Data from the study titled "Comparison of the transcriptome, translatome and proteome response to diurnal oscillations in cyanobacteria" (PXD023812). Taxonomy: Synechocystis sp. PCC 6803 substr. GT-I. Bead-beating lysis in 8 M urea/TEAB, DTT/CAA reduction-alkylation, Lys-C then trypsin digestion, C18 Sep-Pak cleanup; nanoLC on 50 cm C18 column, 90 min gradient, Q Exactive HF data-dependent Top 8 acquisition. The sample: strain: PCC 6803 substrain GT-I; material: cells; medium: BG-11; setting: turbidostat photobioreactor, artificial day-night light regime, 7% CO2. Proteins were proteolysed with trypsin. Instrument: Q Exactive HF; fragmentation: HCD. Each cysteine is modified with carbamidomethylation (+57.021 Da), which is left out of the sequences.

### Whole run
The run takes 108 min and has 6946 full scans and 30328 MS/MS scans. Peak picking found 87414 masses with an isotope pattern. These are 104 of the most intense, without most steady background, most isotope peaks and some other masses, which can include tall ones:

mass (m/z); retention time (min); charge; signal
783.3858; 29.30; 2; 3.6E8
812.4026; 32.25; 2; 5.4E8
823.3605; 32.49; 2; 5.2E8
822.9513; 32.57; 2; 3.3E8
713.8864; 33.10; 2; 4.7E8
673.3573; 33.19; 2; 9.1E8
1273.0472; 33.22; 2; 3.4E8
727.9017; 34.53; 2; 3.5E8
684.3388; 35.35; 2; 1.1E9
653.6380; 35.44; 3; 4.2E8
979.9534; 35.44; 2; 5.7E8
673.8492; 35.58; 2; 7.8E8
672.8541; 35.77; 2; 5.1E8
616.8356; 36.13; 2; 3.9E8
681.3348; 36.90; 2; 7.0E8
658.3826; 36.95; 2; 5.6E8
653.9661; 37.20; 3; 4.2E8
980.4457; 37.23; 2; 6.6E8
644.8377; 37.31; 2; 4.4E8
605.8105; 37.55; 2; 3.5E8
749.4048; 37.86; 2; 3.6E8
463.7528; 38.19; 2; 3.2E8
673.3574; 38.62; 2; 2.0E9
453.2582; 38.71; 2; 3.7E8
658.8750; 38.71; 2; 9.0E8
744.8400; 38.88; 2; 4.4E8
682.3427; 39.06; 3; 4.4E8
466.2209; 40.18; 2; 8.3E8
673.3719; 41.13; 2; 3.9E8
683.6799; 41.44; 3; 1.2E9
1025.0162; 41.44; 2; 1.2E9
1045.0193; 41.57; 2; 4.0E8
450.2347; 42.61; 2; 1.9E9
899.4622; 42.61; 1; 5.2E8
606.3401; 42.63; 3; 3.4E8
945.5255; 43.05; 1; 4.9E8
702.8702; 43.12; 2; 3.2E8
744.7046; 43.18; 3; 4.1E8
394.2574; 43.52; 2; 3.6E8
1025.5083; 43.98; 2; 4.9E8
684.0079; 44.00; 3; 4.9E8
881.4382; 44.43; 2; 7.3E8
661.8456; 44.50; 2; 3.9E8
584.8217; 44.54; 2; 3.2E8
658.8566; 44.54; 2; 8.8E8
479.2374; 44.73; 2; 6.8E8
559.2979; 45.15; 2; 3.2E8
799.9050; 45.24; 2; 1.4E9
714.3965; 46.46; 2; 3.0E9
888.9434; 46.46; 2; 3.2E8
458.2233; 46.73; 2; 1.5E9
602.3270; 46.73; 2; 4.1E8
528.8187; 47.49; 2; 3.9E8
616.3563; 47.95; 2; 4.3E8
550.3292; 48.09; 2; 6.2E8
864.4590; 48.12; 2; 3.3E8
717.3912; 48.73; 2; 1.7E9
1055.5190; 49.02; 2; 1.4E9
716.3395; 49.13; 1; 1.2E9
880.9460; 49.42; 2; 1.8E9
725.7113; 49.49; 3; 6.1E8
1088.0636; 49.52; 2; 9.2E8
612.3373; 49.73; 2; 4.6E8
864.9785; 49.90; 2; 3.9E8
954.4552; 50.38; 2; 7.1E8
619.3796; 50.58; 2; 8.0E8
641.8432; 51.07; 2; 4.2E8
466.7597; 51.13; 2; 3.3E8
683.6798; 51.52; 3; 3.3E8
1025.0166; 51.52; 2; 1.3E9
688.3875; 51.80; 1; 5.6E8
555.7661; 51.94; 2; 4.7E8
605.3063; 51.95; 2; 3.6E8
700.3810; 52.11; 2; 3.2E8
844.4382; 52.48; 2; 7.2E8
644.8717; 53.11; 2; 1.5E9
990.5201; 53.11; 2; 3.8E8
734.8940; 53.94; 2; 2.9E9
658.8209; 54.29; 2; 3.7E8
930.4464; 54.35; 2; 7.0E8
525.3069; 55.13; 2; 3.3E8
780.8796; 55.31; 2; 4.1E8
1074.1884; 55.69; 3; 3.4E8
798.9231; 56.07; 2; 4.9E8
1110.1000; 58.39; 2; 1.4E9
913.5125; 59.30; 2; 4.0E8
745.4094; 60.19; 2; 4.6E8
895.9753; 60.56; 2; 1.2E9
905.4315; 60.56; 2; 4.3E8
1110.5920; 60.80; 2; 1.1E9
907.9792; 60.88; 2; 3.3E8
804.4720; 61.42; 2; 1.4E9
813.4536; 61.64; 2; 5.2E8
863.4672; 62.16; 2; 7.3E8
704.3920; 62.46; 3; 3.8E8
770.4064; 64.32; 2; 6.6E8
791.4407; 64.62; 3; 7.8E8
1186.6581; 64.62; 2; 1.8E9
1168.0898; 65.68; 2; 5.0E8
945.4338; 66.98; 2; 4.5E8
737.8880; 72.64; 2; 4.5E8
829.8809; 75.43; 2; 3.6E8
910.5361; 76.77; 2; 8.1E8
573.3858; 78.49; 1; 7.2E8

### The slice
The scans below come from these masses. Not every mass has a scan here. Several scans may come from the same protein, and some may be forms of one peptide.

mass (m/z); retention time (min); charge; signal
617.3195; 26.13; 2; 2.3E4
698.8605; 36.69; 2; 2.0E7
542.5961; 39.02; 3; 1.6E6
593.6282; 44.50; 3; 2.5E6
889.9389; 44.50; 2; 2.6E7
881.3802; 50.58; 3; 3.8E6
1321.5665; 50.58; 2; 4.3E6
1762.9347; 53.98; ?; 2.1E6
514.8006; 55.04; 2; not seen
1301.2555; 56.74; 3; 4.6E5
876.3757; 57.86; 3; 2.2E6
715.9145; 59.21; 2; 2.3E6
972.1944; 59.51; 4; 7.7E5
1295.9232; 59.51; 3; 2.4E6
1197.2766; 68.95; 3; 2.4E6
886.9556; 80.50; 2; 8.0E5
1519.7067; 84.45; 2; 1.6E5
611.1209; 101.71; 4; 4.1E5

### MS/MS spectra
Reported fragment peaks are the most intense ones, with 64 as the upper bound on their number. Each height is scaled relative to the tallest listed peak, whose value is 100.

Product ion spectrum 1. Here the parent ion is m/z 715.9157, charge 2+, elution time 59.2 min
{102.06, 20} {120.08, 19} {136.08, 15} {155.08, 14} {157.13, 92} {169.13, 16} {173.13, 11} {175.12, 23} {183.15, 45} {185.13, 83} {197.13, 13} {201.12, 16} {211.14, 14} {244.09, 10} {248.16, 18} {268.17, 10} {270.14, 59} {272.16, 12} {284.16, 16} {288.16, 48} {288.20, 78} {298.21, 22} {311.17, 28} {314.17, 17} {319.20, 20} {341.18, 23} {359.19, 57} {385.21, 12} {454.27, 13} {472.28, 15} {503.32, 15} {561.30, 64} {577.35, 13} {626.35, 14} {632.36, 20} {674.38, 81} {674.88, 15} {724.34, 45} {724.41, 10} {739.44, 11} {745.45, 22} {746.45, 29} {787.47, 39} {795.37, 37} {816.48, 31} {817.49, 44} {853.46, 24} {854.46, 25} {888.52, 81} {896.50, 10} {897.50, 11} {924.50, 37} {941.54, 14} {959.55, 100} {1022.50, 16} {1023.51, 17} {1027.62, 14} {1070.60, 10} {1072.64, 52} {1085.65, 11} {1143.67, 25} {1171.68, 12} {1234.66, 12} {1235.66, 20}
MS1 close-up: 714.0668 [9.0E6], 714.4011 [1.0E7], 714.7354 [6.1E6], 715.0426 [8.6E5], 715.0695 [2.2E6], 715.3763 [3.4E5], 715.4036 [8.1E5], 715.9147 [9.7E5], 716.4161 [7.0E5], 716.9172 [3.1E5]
What each peak is: y1 = 175.12, y2 = 288.20, y5 = 561.30, y6 = 674.38, y7 = 787.47, y8 = 888.52, y9 = 959.55, y10 = 1072.64, y11 = 1143.67, b3 = 288.16, b4 = 359.19, b5 = 472.28, y9-H2O = 941.54, b3-H2O = 270.14, b4-H2O = 341.18, b5-H2O = 454.27, b7-H2O = 626.35, b8-H2O = 739.44, LA-CO internal = 157.13, SL-CO internal = 173.13, LA internal = 185.13, SL internal = 201.12, SLA internal = 272.16, LAL internal = 298.21
Leading candidate: SSLALATLIGTDLR
Certainty: 0.99
Protein: Slr0719 protein (slr0719, Q55201)

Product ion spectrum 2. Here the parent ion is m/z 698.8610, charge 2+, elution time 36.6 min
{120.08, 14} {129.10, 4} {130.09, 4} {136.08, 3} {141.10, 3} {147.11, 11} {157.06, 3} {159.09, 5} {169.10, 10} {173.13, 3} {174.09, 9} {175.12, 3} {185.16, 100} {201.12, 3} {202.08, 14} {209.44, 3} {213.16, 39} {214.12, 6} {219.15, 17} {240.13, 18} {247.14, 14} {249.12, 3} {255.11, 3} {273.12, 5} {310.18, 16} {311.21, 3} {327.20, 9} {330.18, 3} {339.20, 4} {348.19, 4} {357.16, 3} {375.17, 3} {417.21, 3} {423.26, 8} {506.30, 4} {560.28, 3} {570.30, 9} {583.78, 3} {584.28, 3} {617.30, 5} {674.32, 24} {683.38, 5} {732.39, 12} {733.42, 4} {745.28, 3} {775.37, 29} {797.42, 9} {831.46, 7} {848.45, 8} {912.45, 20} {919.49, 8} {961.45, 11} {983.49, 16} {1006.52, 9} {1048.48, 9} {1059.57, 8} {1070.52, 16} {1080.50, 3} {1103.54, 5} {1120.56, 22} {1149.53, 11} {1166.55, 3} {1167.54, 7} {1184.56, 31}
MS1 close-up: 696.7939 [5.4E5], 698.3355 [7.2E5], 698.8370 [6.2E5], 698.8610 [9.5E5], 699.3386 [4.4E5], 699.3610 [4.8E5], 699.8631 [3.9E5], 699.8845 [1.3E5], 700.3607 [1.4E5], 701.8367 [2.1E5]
What each peak is: y1 = 147.11, y2 = 310.18, y3 = 423.26, y4 = 570.30, y5 = 683.38, y6 = 797.42, y7 = 912.45, y8 = 983.49, y9 = 1070.52, y10 = 1184.56, b2 = 213.16, b3 = 327.20, y1-H2O = 129.10, y1-NH3 = 130.09, y4-CH4SO = 506.30, y7-CH4SO = 848.45, y8-CH4SO = 919.49, y9-CH4SO = 1006.52, y10-CH4SO = 1120.56, y10-H2O = 1166.55, y10-NH3 = 1167.54, y10-H2O++ = 583.78, y10-NH3++ = 584.28, a2 = 185.16, NS-CO internal = 174.09, NS internal = 202.08, VN internal = 214.12, NSA-H2O internal = 255.11, NSA internal = 273.12, NLM[Oxidation] internal = 375.17, imm(Y) = 136.08
Leading candidate: LVNSADNLM[Oxidation]IYK
Certainty: 0.99
Protein: Glutamine synthetase (glnA, P77961)

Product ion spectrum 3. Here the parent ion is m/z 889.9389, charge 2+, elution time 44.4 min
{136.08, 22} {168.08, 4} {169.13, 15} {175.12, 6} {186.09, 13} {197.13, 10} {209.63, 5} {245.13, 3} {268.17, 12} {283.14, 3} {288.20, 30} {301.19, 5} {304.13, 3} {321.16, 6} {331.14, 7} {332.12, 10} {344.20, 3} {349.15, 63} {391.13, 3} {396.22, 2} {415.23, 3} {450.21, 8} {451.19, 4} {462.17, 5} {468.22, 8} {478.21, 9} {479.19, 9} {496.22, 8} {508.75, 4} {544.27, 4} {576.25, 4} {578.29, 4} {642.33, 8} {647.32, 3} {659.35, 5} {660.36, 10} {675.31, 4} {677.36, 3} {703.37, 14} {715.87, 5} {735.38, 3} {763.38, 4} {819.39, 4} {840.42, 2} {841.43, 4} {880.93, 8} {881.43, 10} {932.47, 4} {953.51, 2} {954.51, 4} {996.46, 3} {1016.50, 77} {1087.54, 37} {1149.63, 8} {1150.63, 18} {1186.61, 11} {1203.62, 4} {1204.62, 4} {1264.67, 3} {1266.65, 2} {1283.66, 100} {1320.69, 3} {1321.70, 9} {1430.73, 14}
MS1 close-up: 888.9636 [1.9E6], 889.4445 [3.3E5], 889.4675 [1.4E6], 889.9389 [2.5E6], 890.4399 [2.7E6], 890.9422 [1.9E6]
What each peak is: y1 = 175.12, y2 = 288.20, y6 = 703.37, y9 = 1016.50, y9++ = 508.75, y10 = 1087.54, y10++ = 544.27, y11 = 1186.61, y12 = 1283.66, y12++ = 642.33, y13 = 1430.73, y13++ = 715.87, b2 = 186.09, b3 = 349.15, b4 = 496.22, b7 = 763.38, b2-H2O = 168.08, b3-H2O = 331.14, b3-NH3 = 332.12, b4-H2O = 478.21, b4-NH3 = 479.19, b5-NH3 = 576.25, b6-NH3 = 675.31, a3 = 321.16, a4 = 468.22, a7 = 735.38, prec-H2O++ = 880.93, PV-CO internal = 169.13, PV internal = 197.13, FP internal = 245.13, PVA internal = 268.17, FPV internal = 344.20, FPVA internal = 415.23, imm(Y) = 136.08, prec-H2O++ 13C = 881.43
Leading candidate: QGYFPVAPTDTAQDIR
Certainty: 0.99
Protein: Glutamine synthetase (glnA, P77961)

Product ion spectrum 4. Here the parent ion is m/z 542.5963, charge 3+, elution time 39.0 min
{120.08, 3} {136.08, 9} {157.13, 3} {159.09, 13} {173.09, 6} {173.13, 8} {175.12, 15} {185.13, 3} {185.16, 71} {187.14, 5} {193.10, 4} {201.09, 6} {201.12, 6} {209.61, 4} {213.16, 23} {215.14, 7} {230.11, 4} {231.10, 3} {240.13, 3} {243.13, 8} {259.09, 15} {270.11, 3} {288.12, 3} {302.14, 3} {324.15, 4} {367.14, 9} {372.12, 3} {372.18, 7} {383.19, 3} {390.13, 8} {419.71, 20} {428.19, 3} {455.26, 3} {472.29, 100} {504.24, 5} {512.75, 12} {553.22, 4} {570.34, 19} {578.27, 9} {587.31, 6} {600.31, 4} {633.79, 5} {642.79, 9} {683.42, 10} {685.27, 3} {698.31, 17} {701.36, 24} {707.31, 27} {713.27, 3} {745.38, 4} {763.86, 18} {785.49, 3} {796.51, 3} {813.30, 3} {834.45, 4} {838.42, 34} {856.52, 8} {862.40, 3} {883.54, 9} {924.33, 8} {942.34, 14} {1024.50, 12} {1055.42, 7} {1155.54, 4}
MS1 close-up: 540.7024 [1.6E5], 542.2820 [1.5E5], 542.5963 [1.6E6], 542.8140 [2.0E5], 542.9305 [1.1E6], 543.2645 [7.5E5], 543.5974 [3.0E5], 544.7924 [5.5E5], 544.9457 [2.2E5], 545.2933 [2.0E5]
What each peak is: y1 = 175.12, y4 = 472.29, y5 = 587.31, y6 = 701.36, y7 = 838.42, y7++ = 419.71, y8 = 1024.50, y8++ = 512.75, y9 = 1155.54, y9++ = 578.27, y10++ = 642.79, y11++ = 707.31, y12++ = 763.86, b2 = 213.16, y4-NH3 = 455.26, y8-NH3++ = 504.24, y10-H2O++ = 633.79, y11-H2O++ = 698.31, a2 = 185.16, SL-CO internal = 173.13, SL internal = 201.12, LE-CO internal = 215.14, EE-CO internal = 231.10, LE internal = 243.13, EE internal = 259.09, WH internal = 324.15, HND internal = 367.14, EEM-H2O internal = 372.12, LEE internal = 372.18, EEM internal = 390.13, WHND internal = 553.22, imm(W) = 159.09
Leading candidate: VLEEMWHNDPSLR
Certainty: 0.99
Protein: Ferrochelatase (hemH, P54225)

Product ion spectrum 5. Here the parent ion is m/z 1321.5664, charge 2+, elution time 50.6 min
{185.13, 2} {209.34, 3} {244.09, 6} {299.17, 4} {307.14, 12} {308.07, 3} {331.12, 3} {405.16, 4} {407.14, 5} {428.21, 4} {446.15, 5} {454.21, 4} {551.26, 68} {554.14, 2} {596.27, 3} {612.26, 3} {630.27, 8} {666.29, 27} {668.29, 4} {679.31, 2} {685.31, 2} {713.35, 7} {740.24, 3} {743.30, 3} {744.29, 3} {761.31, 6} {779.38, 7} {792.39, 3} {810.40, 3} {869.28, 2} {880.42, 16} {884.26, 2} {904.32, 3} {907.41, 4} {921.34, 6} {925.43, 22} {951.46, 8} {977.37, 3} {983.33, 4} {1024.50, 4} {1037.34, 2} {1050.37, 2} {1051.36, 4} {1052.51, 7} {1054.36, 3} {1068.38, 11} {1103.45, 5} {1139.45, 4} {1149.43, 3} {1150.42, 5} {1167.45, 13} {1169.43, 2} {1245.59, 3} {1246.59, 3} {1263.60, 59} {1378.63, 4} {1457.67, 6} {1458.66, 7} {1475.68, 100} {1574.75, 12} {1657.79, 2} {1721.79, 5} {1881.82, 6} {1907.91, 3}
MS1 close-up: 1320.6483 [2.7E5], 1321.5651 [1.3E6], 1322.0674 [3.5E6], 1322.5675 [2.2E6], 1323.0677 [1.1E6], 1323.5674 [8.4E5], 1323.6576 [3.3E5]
What each peak is: y2 = 307.14, y3 = 454.21, y4 = 551.26, y5 = 666.29, y6 = 779.38, y7 = 880.42, y8 = 951.46, y9 = 1052.51, y11 = 1263.60, y12 = 1378.63, y13 = 1475.68, y14 = 1574.75, y15 = 1721.79, y16 = 1881.82, b2 = 185.13, b3 = 299.17, b4 = 428.21, b6 = 630.27, b7 = 761.31, b8 = 921.34, b9 = 1068.38, b10 = 1167.45, y11-H2O = 1245.59, y11-NH3 = 1246.59, y13-H2O = 1457.67, y13-NH3 = 1458.66, y15-CH4SO = 1657.79, b6-H2O = 612.26, b7-H2O = 743.30, b7-NH3 = 744.29, b8-NH3 = 904.32, b9-H2O = 1050.37, b9-NH3 = 1051.36, b10-CH4SO = 1103.45, b10-H2O = 1149.43, b10-NH3 = 1150.42, a10 = 1139.45, NE internal = 244.09, CM[Oxidation] internal = 308.07, NES internal = 331.12, PFC internal = 405.16, CM[Oxidation]V internal = 407.14, NESD internal = 446.15, DMCM[Oxidation] internal = 554.14, PDPNTA internal = 596.27
Leading candidate: AINESDMCM[Oxidation]VPDPNTATIDPFCK
Certainty: 0.99
Protein: Glutamine synthetase (glnA, P77961)

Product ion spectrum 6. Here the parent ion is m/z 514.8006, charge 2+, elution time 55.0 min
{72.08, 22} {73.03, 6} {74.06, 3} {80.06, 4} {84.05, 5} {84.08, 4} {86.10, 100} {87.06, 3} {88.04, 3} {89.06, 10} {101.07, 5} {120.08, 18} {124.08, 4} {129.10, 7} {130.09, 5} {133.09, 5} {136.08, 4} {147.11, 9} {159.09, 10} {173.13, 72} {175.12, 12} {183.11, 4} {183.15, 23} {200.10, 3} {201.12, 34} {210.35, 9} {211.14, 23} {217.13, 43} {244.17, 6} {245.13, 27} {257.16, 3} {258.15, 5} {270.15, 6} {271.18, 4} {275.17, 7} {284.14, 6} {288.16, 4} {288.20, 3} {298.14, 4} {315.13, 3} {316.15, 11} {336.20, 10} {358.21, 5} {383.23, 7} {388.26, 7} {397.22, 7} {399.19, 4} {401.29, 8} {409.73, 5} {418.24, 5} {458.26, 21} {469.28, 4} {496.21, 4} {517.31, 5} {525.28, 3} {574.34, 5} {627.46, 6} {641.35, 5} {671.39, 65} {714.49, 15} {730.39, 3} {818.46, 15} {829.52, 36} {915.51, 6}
What each peak is: y1 = 147.11, y2 = 275.17, y3 = 388.26, y4 = 574.34, y5 = 671.39, y5++ = 336.20, y6 = 818.46, y6++ = 409.73, y7 = 915.51, y7++ = 458.26, b2 = 211.14, b3 = 358.21, b5 = 641.35, y1-H2O = 129.10, y1-NH3 = 130.09, y2-H2O = 257.16, y2-NH3 = 258.15, a2 = 183.15, PF-CO internal = 217.13, PF internal = 245.13, PW internal = 284.14, PWL internal = 397.22, PWLQ internal = 525.28, imm(Q-NH3) = 84.05, imm(K-NH3) = 84.08, imm(L/I) = 86.10, imm(Q) = 101.07, imm(F) = 120.08, imm(W) = 159.09
Leading candidate: LPFPWLQK
Certainty: 0.99
Protein: Ferrochelatase (hemH, P54225)

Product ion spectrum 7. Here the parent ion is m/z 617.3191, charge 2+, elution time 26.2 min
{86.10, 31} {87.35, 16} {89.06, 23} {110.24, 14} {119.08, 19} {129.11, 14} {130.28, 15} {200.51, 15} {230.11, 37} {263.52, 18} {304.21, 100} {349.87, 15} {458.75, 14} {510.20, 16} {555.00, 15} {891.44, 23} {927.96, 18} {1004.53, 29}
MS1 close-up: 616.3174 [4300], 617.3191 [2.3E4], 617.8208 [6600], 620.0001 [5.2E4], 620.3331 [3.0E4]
What each peak is: y8 = 891.44, y9 = 1004.53, b2 = 230.11, imm(L/I) = 86.10
Leading candidate: TQLEIQSTEGK
Certainty: 0.60
Protein: Membrane protein insertase YidC (yidC, P74155), if the peptide is right

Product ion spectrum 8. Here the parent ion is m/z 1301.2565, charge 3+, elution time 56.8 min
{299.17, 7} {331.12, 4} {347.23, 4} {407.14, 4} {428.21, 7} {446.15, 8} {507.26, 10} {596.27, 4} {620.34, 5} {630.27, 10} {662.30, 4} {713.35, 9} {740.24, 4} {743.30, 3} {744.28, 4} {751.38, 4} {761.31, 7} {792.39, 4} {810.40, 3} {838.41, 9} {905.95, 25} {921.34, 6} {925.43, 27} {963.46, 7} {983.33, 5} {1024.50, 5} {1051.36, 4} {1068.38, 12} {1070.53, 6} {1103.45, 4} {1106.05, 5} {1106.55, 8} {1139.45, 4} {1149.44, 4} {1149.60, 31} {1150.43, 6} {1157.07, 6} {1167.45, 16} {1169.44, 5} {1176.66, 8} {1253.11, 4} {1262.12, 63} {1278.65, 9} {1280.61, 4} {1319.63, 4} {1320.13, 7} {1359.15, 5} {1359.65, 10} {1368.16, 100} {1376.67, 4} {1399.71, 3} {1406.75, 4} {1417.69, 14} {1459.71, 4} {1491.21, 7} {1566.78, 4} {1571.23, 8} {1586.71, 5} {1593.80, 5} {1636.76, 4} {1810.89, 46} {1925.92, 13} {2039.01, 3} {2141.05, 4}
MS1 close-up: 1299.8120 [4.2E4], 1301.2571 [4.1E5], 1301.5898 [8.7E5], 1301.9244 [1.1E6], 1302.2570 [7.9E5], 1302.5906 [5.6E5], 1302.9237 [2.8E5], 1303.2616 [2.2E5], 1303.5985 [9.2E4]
Against scan 5, the neutral mass is about 1259.63 Da heavier. The peaks in common include that scan's b3, b4, b6, b7, b8, b9 and b10. Shifted by that mass: that scan's y2 to 1566.78 (y13 here), y4 to 1810.89 (y15 here), y5 to 1925.92 (y16 here), y6 to 2039.01 (y17 here).
What each peak is: y3 = 347.23, y4 = 507.26, y5 = 620.34, y6 = 751.38, y7 = 838.41, y10 = 1149.60, y11 = 1278.65, y12 = 1406.75, y13 = 1566.78, y15 = 1810.89, y15++ = 905.95, y16 = 1925.92, y16++ = 963.46, y17 = 2039.01, y18++ = 1070.53, y19++ = 1106.05, y22++ = 1262.12, y23++ = 1319.63, y24++ = 1368.16, y25++ = 1417.69, y26++ = 1491.21, y27++ = 1571.23, y28++ = 1636.76, b3 = 299.17, b4 = 428.21, b6 = 630.27, b7 = 761.31, b8 = 921.34, b9 = 1068.38, b10 = 1167.45, y22-H2O++ = 1253.11, y24-H2O++ = 1359.15, y24-NH3++ = 1359.65, b7-H2O = 743.30, b7-NH3 = 744.28, b9-NH3 = 1051.36, b10-CH4SO = 1103.45, b10-H2O = 1149.44, b10-NH3 = 1150.43, a10 = 1139.45, NES internal = 331.12, CM[Oxidation]V internal = 407.14, NESD internal = 446.15, PDPNTA internal = 596.27, PFCKE internal = 662.30, y19++ 13C = 1106.55, y23++ 13C = 1320.13
Leading candidate: AINESDMCM[Oxidation]VPDPNTATIDPFCKEPTLSMICSIK
Certainty: 0.99
Protein: Glutamine synthetase (glnA, P77961)

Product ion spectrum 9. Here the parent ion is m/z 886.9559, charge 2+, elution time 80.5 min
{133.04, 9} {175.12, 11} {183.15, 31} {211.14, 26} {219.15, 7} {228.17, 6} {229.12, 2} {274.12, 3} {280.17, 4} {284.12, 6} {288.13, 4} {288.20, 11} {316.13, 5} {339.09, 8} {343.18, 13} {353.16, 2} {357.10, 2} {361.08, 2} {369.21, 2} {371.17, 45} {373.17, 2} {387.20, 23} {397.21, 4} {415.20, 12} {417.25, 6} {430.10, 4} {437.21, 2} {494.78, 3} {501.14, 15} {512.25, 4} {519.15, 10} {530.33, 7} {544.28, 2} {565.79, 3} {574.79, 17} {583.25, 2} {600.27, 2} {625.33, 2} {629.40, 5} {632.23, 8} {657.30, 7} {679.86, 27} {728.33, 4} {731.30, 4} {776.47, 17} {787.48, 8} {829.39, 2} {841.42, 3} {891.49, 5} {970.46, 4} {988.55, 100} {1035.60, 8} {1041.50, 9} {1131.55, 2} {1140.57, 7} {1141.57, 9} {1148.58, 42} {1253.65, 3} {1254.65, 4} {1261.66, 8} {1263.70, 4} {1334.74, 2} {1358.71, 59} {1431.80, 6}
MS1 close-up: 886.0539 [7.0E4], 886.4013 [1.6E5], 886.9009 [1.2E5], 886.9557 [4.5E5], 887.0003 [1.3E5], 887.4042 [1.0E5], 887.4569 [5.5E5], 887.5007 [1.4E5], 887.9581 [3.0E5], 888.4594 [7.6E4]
What each peak is: y1 = 175.12, y2 = 288.20, y3 = 417.25, y4 = 530.33, y5 = 629.40, y6 = 776.47, y7 = 891.49, y8 = 988.55, y8++ = 494.78, y9 = 1148.58, y9++ = 574.79, y10 = 1261.66, y11 = 1358.71, y11++ = 679.86, b3 = 316.13, b4 = 415.20, b5 = 512.25, b6 = 625.33, y9-NH3 = 1131.55, y9-H2O++ = 565.79, a3 = 288.13, a4 = 387.20, PL-CO internal = 183.15, PL internal = 211.14, LC internal = 274.12, PLC internal = 371.17, PLCPD internal = 583.25, imm(C(cam)) = 133.04
Leading candidate: [Gln->pyro-Glu]-QGFVPLCPDFVIELR
Certainty: 0.99
Protein: Sll0740 protein (sll0740, Q55992)

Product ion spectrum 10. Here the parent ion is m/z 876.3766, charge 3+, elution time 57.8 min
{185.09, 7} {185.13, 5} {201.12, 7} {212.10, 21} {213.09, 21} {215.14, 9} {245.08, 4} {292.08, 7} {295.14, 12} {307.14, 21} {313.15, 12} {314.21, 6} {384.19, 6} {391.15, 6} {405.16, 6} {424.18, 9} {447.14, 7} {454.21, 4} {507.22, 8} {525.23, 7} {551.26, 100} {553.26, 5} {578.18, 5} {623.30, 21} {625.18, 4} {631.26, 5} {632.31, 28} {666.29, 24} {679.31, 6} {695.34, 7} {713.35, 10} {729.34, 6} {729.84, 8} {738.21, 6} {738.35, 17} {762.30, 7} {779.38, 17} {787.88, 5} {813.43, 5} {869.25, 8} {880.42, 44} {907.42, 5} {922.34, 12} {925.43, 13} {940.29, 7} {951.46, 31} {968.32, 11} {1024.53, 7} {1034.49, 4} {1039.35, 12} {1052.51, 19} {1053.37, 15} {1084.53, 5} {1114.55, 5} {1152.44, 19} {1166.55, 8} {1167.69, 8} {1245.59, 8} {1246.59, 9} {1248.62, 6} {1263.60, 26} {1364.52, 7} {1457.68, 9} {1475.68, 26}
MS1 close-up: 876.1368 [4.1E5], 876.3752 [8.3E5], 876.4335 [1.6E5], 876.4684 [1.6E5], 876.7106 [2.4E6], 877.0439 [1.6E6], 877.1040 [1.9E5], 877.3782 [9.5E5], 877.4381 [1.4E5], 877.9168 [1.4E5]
Relative to scan 5, the neutral mass is about 15.01 Da lighter. The peaks in common include that scan's y4, y5, y6, y7, y8, y9, y11 and y13. Moved by the same mass: scan 5's b9 to 1053.37, b10 to 1152.44.
What each peak is: y2 = 307.14, y3 = 454.21, y4 = 551.26, y5 = 666.29, y6 = 779.38, y7 = 880.42, y8 = 951.46, y9 = 1052.51, y10 = 1166.55, y11 = 1263.60, y11++ = 632.31, y13 = 1475.68, y13++ = 738.35, y14++ = 787.88, b2 = 185.13, b6 = 631.26, b7 = 762.30, b8 = 922.34, b9 = 1053.37, b10 = 1152.44, b12 = 1364.52, y9-H2O = 1034.49, y11-H2O = 1245.59, y11-NH3 = 1246.59, y11-H2O++ = 623.30, y13-H2O = 1457.68, y13-H2O++ = 729.34, y13-NH3++ = 729.84, PD-CO internal = 185.09, PN internal = 212.10, PD internal = 213.09, TI internal = 215.14, N[Deamidated]E internal = 245.08, MC internal = 292.08, PNT-H2O internal = 295.14, PNT internal = 313.15, PNTA internal = 384.19, CMV internal = 391.15, PFC internal = 405.16, PDPN internal = 424.18, N[Deamidated]ESD internal = 447.14, PDPNT internal = 525.23
Leading candidate: AIN[Deamidated]ESDMCMVPDPNTATIDPFCK
Certainty: 0.95
Protein: Glutamine synthetase (glnA, P77961)

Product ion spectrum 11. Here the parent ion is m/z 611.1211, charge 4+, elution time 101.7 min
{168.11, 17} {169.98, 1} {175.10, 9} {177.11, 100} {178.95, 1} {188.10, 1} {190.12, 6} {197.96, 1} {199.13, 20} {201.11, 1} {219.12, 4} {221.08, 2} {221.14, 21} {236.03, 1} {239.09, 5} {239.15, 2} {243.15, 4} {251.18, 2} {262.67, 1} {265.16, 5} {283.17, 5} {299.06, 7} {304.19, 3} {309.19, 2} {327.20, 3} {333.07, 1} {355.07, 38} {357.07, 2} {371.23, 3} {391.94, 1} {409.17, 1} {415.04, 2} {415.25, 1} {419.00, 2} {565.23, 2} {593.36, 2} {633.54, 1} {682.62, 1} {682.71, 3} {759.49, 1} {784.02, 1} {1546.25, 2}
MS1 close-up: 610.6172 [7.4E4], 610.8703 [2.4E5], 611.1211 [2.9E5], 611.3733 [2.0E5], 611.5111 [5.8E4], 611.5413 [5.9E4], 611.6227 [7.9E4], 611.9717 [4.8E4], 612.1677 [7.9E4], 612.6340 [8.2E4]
What each peak is: no ion series assigned
Leading candidate: unknown

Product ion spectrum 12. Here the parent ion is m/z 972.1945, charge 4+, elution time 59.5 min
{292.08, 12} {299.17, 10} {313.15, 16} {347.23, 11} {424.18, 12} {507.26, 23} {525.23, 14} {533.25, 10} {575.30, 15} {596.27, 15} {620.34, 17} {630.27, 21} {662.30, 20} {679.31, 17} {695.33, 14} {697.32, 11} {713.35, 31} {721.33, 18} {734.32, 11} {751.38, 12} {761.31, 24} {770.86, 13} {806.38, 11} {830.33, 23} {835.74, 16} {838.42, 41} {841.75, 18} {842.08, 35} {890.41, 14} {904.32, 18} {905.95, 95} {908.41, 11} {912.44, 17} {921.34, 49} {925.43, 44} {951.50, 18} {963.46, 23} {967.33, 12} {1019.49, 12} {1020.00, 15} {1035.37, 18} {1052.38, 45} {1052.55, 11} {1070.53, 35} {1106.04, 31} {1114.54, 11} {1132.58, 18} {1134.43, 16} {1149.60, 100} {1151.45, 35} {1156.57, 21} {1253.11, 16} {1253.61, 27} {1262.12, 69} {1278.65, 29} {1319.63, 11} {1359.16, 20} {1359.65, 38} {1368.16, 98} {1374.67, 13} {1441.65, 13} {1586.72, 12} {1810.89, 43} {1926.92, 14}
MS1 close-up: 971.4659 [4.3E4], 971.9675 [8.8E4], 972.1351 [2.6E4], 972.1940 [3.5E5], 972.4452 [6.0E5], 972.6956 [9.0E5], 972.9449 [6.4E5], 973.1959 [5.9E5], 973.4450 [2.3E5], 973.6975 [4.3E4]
Against scan 8, the neutral mass is about 16.00 Da lighter. Recurring here: scan 8's y15, y15++, y16++, y18++, y19++, y22++, y23++ and y24++. Moved by the same mass: scan 8's b9 to 1052.38, b10 to 1151.45.
What each peak is: y3 = 347.23, y4 = 507.26, y5 = 620.34, y6 = 751.38, y7 = 838.42, y8 = 951.50, y9 = 1052.55, y10 = 1149.60, y10++ = 575.30, y11 = 1278.65, y15 = 1810.89, y15++ = 905.95, y16++ = 963.46, y17++ = 1020.00, y18++ = 1070.53, y19++ = 1106.04, y20++ = 1156.57, y22++ = 1262.12, y22+++ = 841.75, y23++ = 1319.63, y24++ = 1368.16, y24+++ = 912.44, b3 = 299.17, b6 = 630.27, b7 = 761.31, b8 = 921.34, b9 = 1052.38, b10 = 1151.45, y10-NH3 = 1132.58, y22-H2O++ = 1253.11, y22-NH3++ = 1253.61, y24-H2O++ = 1359.16, y24-NH3++ = 1359.65, b8-NH3 = 904.32, b9-NH3 = 1035.37, b10-NH3 = 1134.43, MC internal = 292.08, PNT internal = 313.15, PDPN internal = 424.18, PDPNT internal = 525.23, PFCK internal = 533.25, PDPNTA internal = 596.27, PFCKE internal = 662.30, y22+++ 13C = 842.08
Leading candidate: AINESDMCMVPDPNTATIDPFCKEPTLSMICSIK
Certainty: 0.99
Protein: Glutamine synthetase (glnA, P77961)

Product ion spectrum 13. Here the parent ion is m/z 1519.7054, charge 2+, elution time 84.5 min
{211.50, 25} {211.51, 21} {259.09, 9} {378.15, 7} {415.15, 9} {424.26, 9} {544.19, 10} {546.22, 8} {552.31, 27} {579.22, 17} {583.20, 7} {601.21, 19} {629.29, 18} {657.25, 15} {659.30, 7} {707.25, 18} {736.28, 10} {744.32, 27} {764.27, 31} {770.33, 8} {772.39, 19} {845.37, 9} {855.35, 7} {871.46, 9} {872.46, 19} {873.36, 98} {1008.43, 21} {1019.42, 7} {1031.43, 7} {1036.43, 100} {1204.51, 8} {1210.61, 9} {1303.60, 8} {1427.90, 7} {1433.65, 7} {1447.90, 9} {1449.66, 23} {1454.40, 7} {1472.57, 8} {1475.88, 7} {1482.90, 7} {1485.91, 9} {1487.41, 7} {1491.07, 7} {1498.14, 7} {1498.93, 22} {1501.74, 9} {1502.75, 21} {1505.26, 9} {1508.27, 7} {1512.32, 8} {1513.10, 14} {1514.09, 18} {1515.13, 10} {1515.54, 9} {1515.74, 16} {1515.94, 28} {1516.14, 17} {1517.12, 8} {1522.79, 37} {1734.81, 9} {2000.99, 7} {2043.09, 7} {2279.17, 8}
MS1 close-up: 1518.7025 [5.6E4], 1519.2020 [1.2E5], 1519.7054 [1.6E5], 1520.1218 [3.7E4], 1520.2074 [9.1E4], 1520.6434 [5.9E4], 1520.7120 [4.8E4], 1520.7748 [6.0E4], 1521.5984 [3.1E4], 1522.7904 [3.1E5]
What each peak is: no ion series assigned
Leading candidate: none found

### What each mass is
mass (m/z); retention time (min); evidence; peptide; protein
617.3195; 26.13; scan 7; TQLEIQSTEGK (uncertain); yidC, if the peptide is right
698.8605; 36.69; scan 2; LVNSADNLM[Oxidation]IYK; glnA
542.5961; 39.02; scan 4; VLEEMWHNDPSLR; hemH
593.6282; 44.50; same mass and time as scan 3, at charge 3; QGYFPVAPTDTAQDIR; glnA
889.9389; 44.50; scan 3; QGYFPVAPTDTAQDIR; glnA
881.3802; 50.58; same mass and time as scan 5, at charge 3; AINESDMCM[Oxidation]VPDPNTATIDPFCK; glnA
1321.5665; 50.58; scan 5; AINESDMCM[Oxidation]VPDPNTATIDPFCK; glnA
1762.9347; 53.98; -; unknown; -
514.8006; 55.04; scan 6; LPFPWLQK; hemH
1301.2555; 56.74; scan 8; AINESDMCM[Oxidation]VPDPNTATIDPFCKEPTLSMICSIK; glnA
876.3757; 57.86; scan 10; AIN[Deamidated]ESDMCMVPDPNTATIDPFCK; glnA
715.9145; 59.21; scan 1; SSLALATLIGTDLR; Slr0719 protein (Q55201)
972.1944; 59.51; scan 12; AINESDMCMVPDPNTATIDPFCKEPTLSMICSIK; glnA
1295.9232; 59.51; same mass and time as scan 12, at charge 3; AINESDMCMVPDPNTATIDPFCKEPTLSMICSIK; glnA
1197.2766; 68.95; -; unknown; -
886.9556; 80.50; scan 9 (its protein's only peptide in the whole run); [Gln->pyro-Glu]-QGFVPLCPDFVIELR; Sll0740 protein (Q55992) (rests on one peptide)
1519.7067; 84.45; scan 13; unknown; -
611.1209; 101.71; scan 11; unknown; -

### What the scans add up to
- Scans 2, 3, 5, 8, 10 and 12: 4 peptides of Glutamine synthetase (glnA, P77961). These scans cover residues 62-95, 180-195 and 231-242 of its 473 residues.
- Scans 4 and 6: 2 peptides of Ferrochelatase (hemH, P54225). These scans cover residues 36-43 and 140-152 of its 387 residues.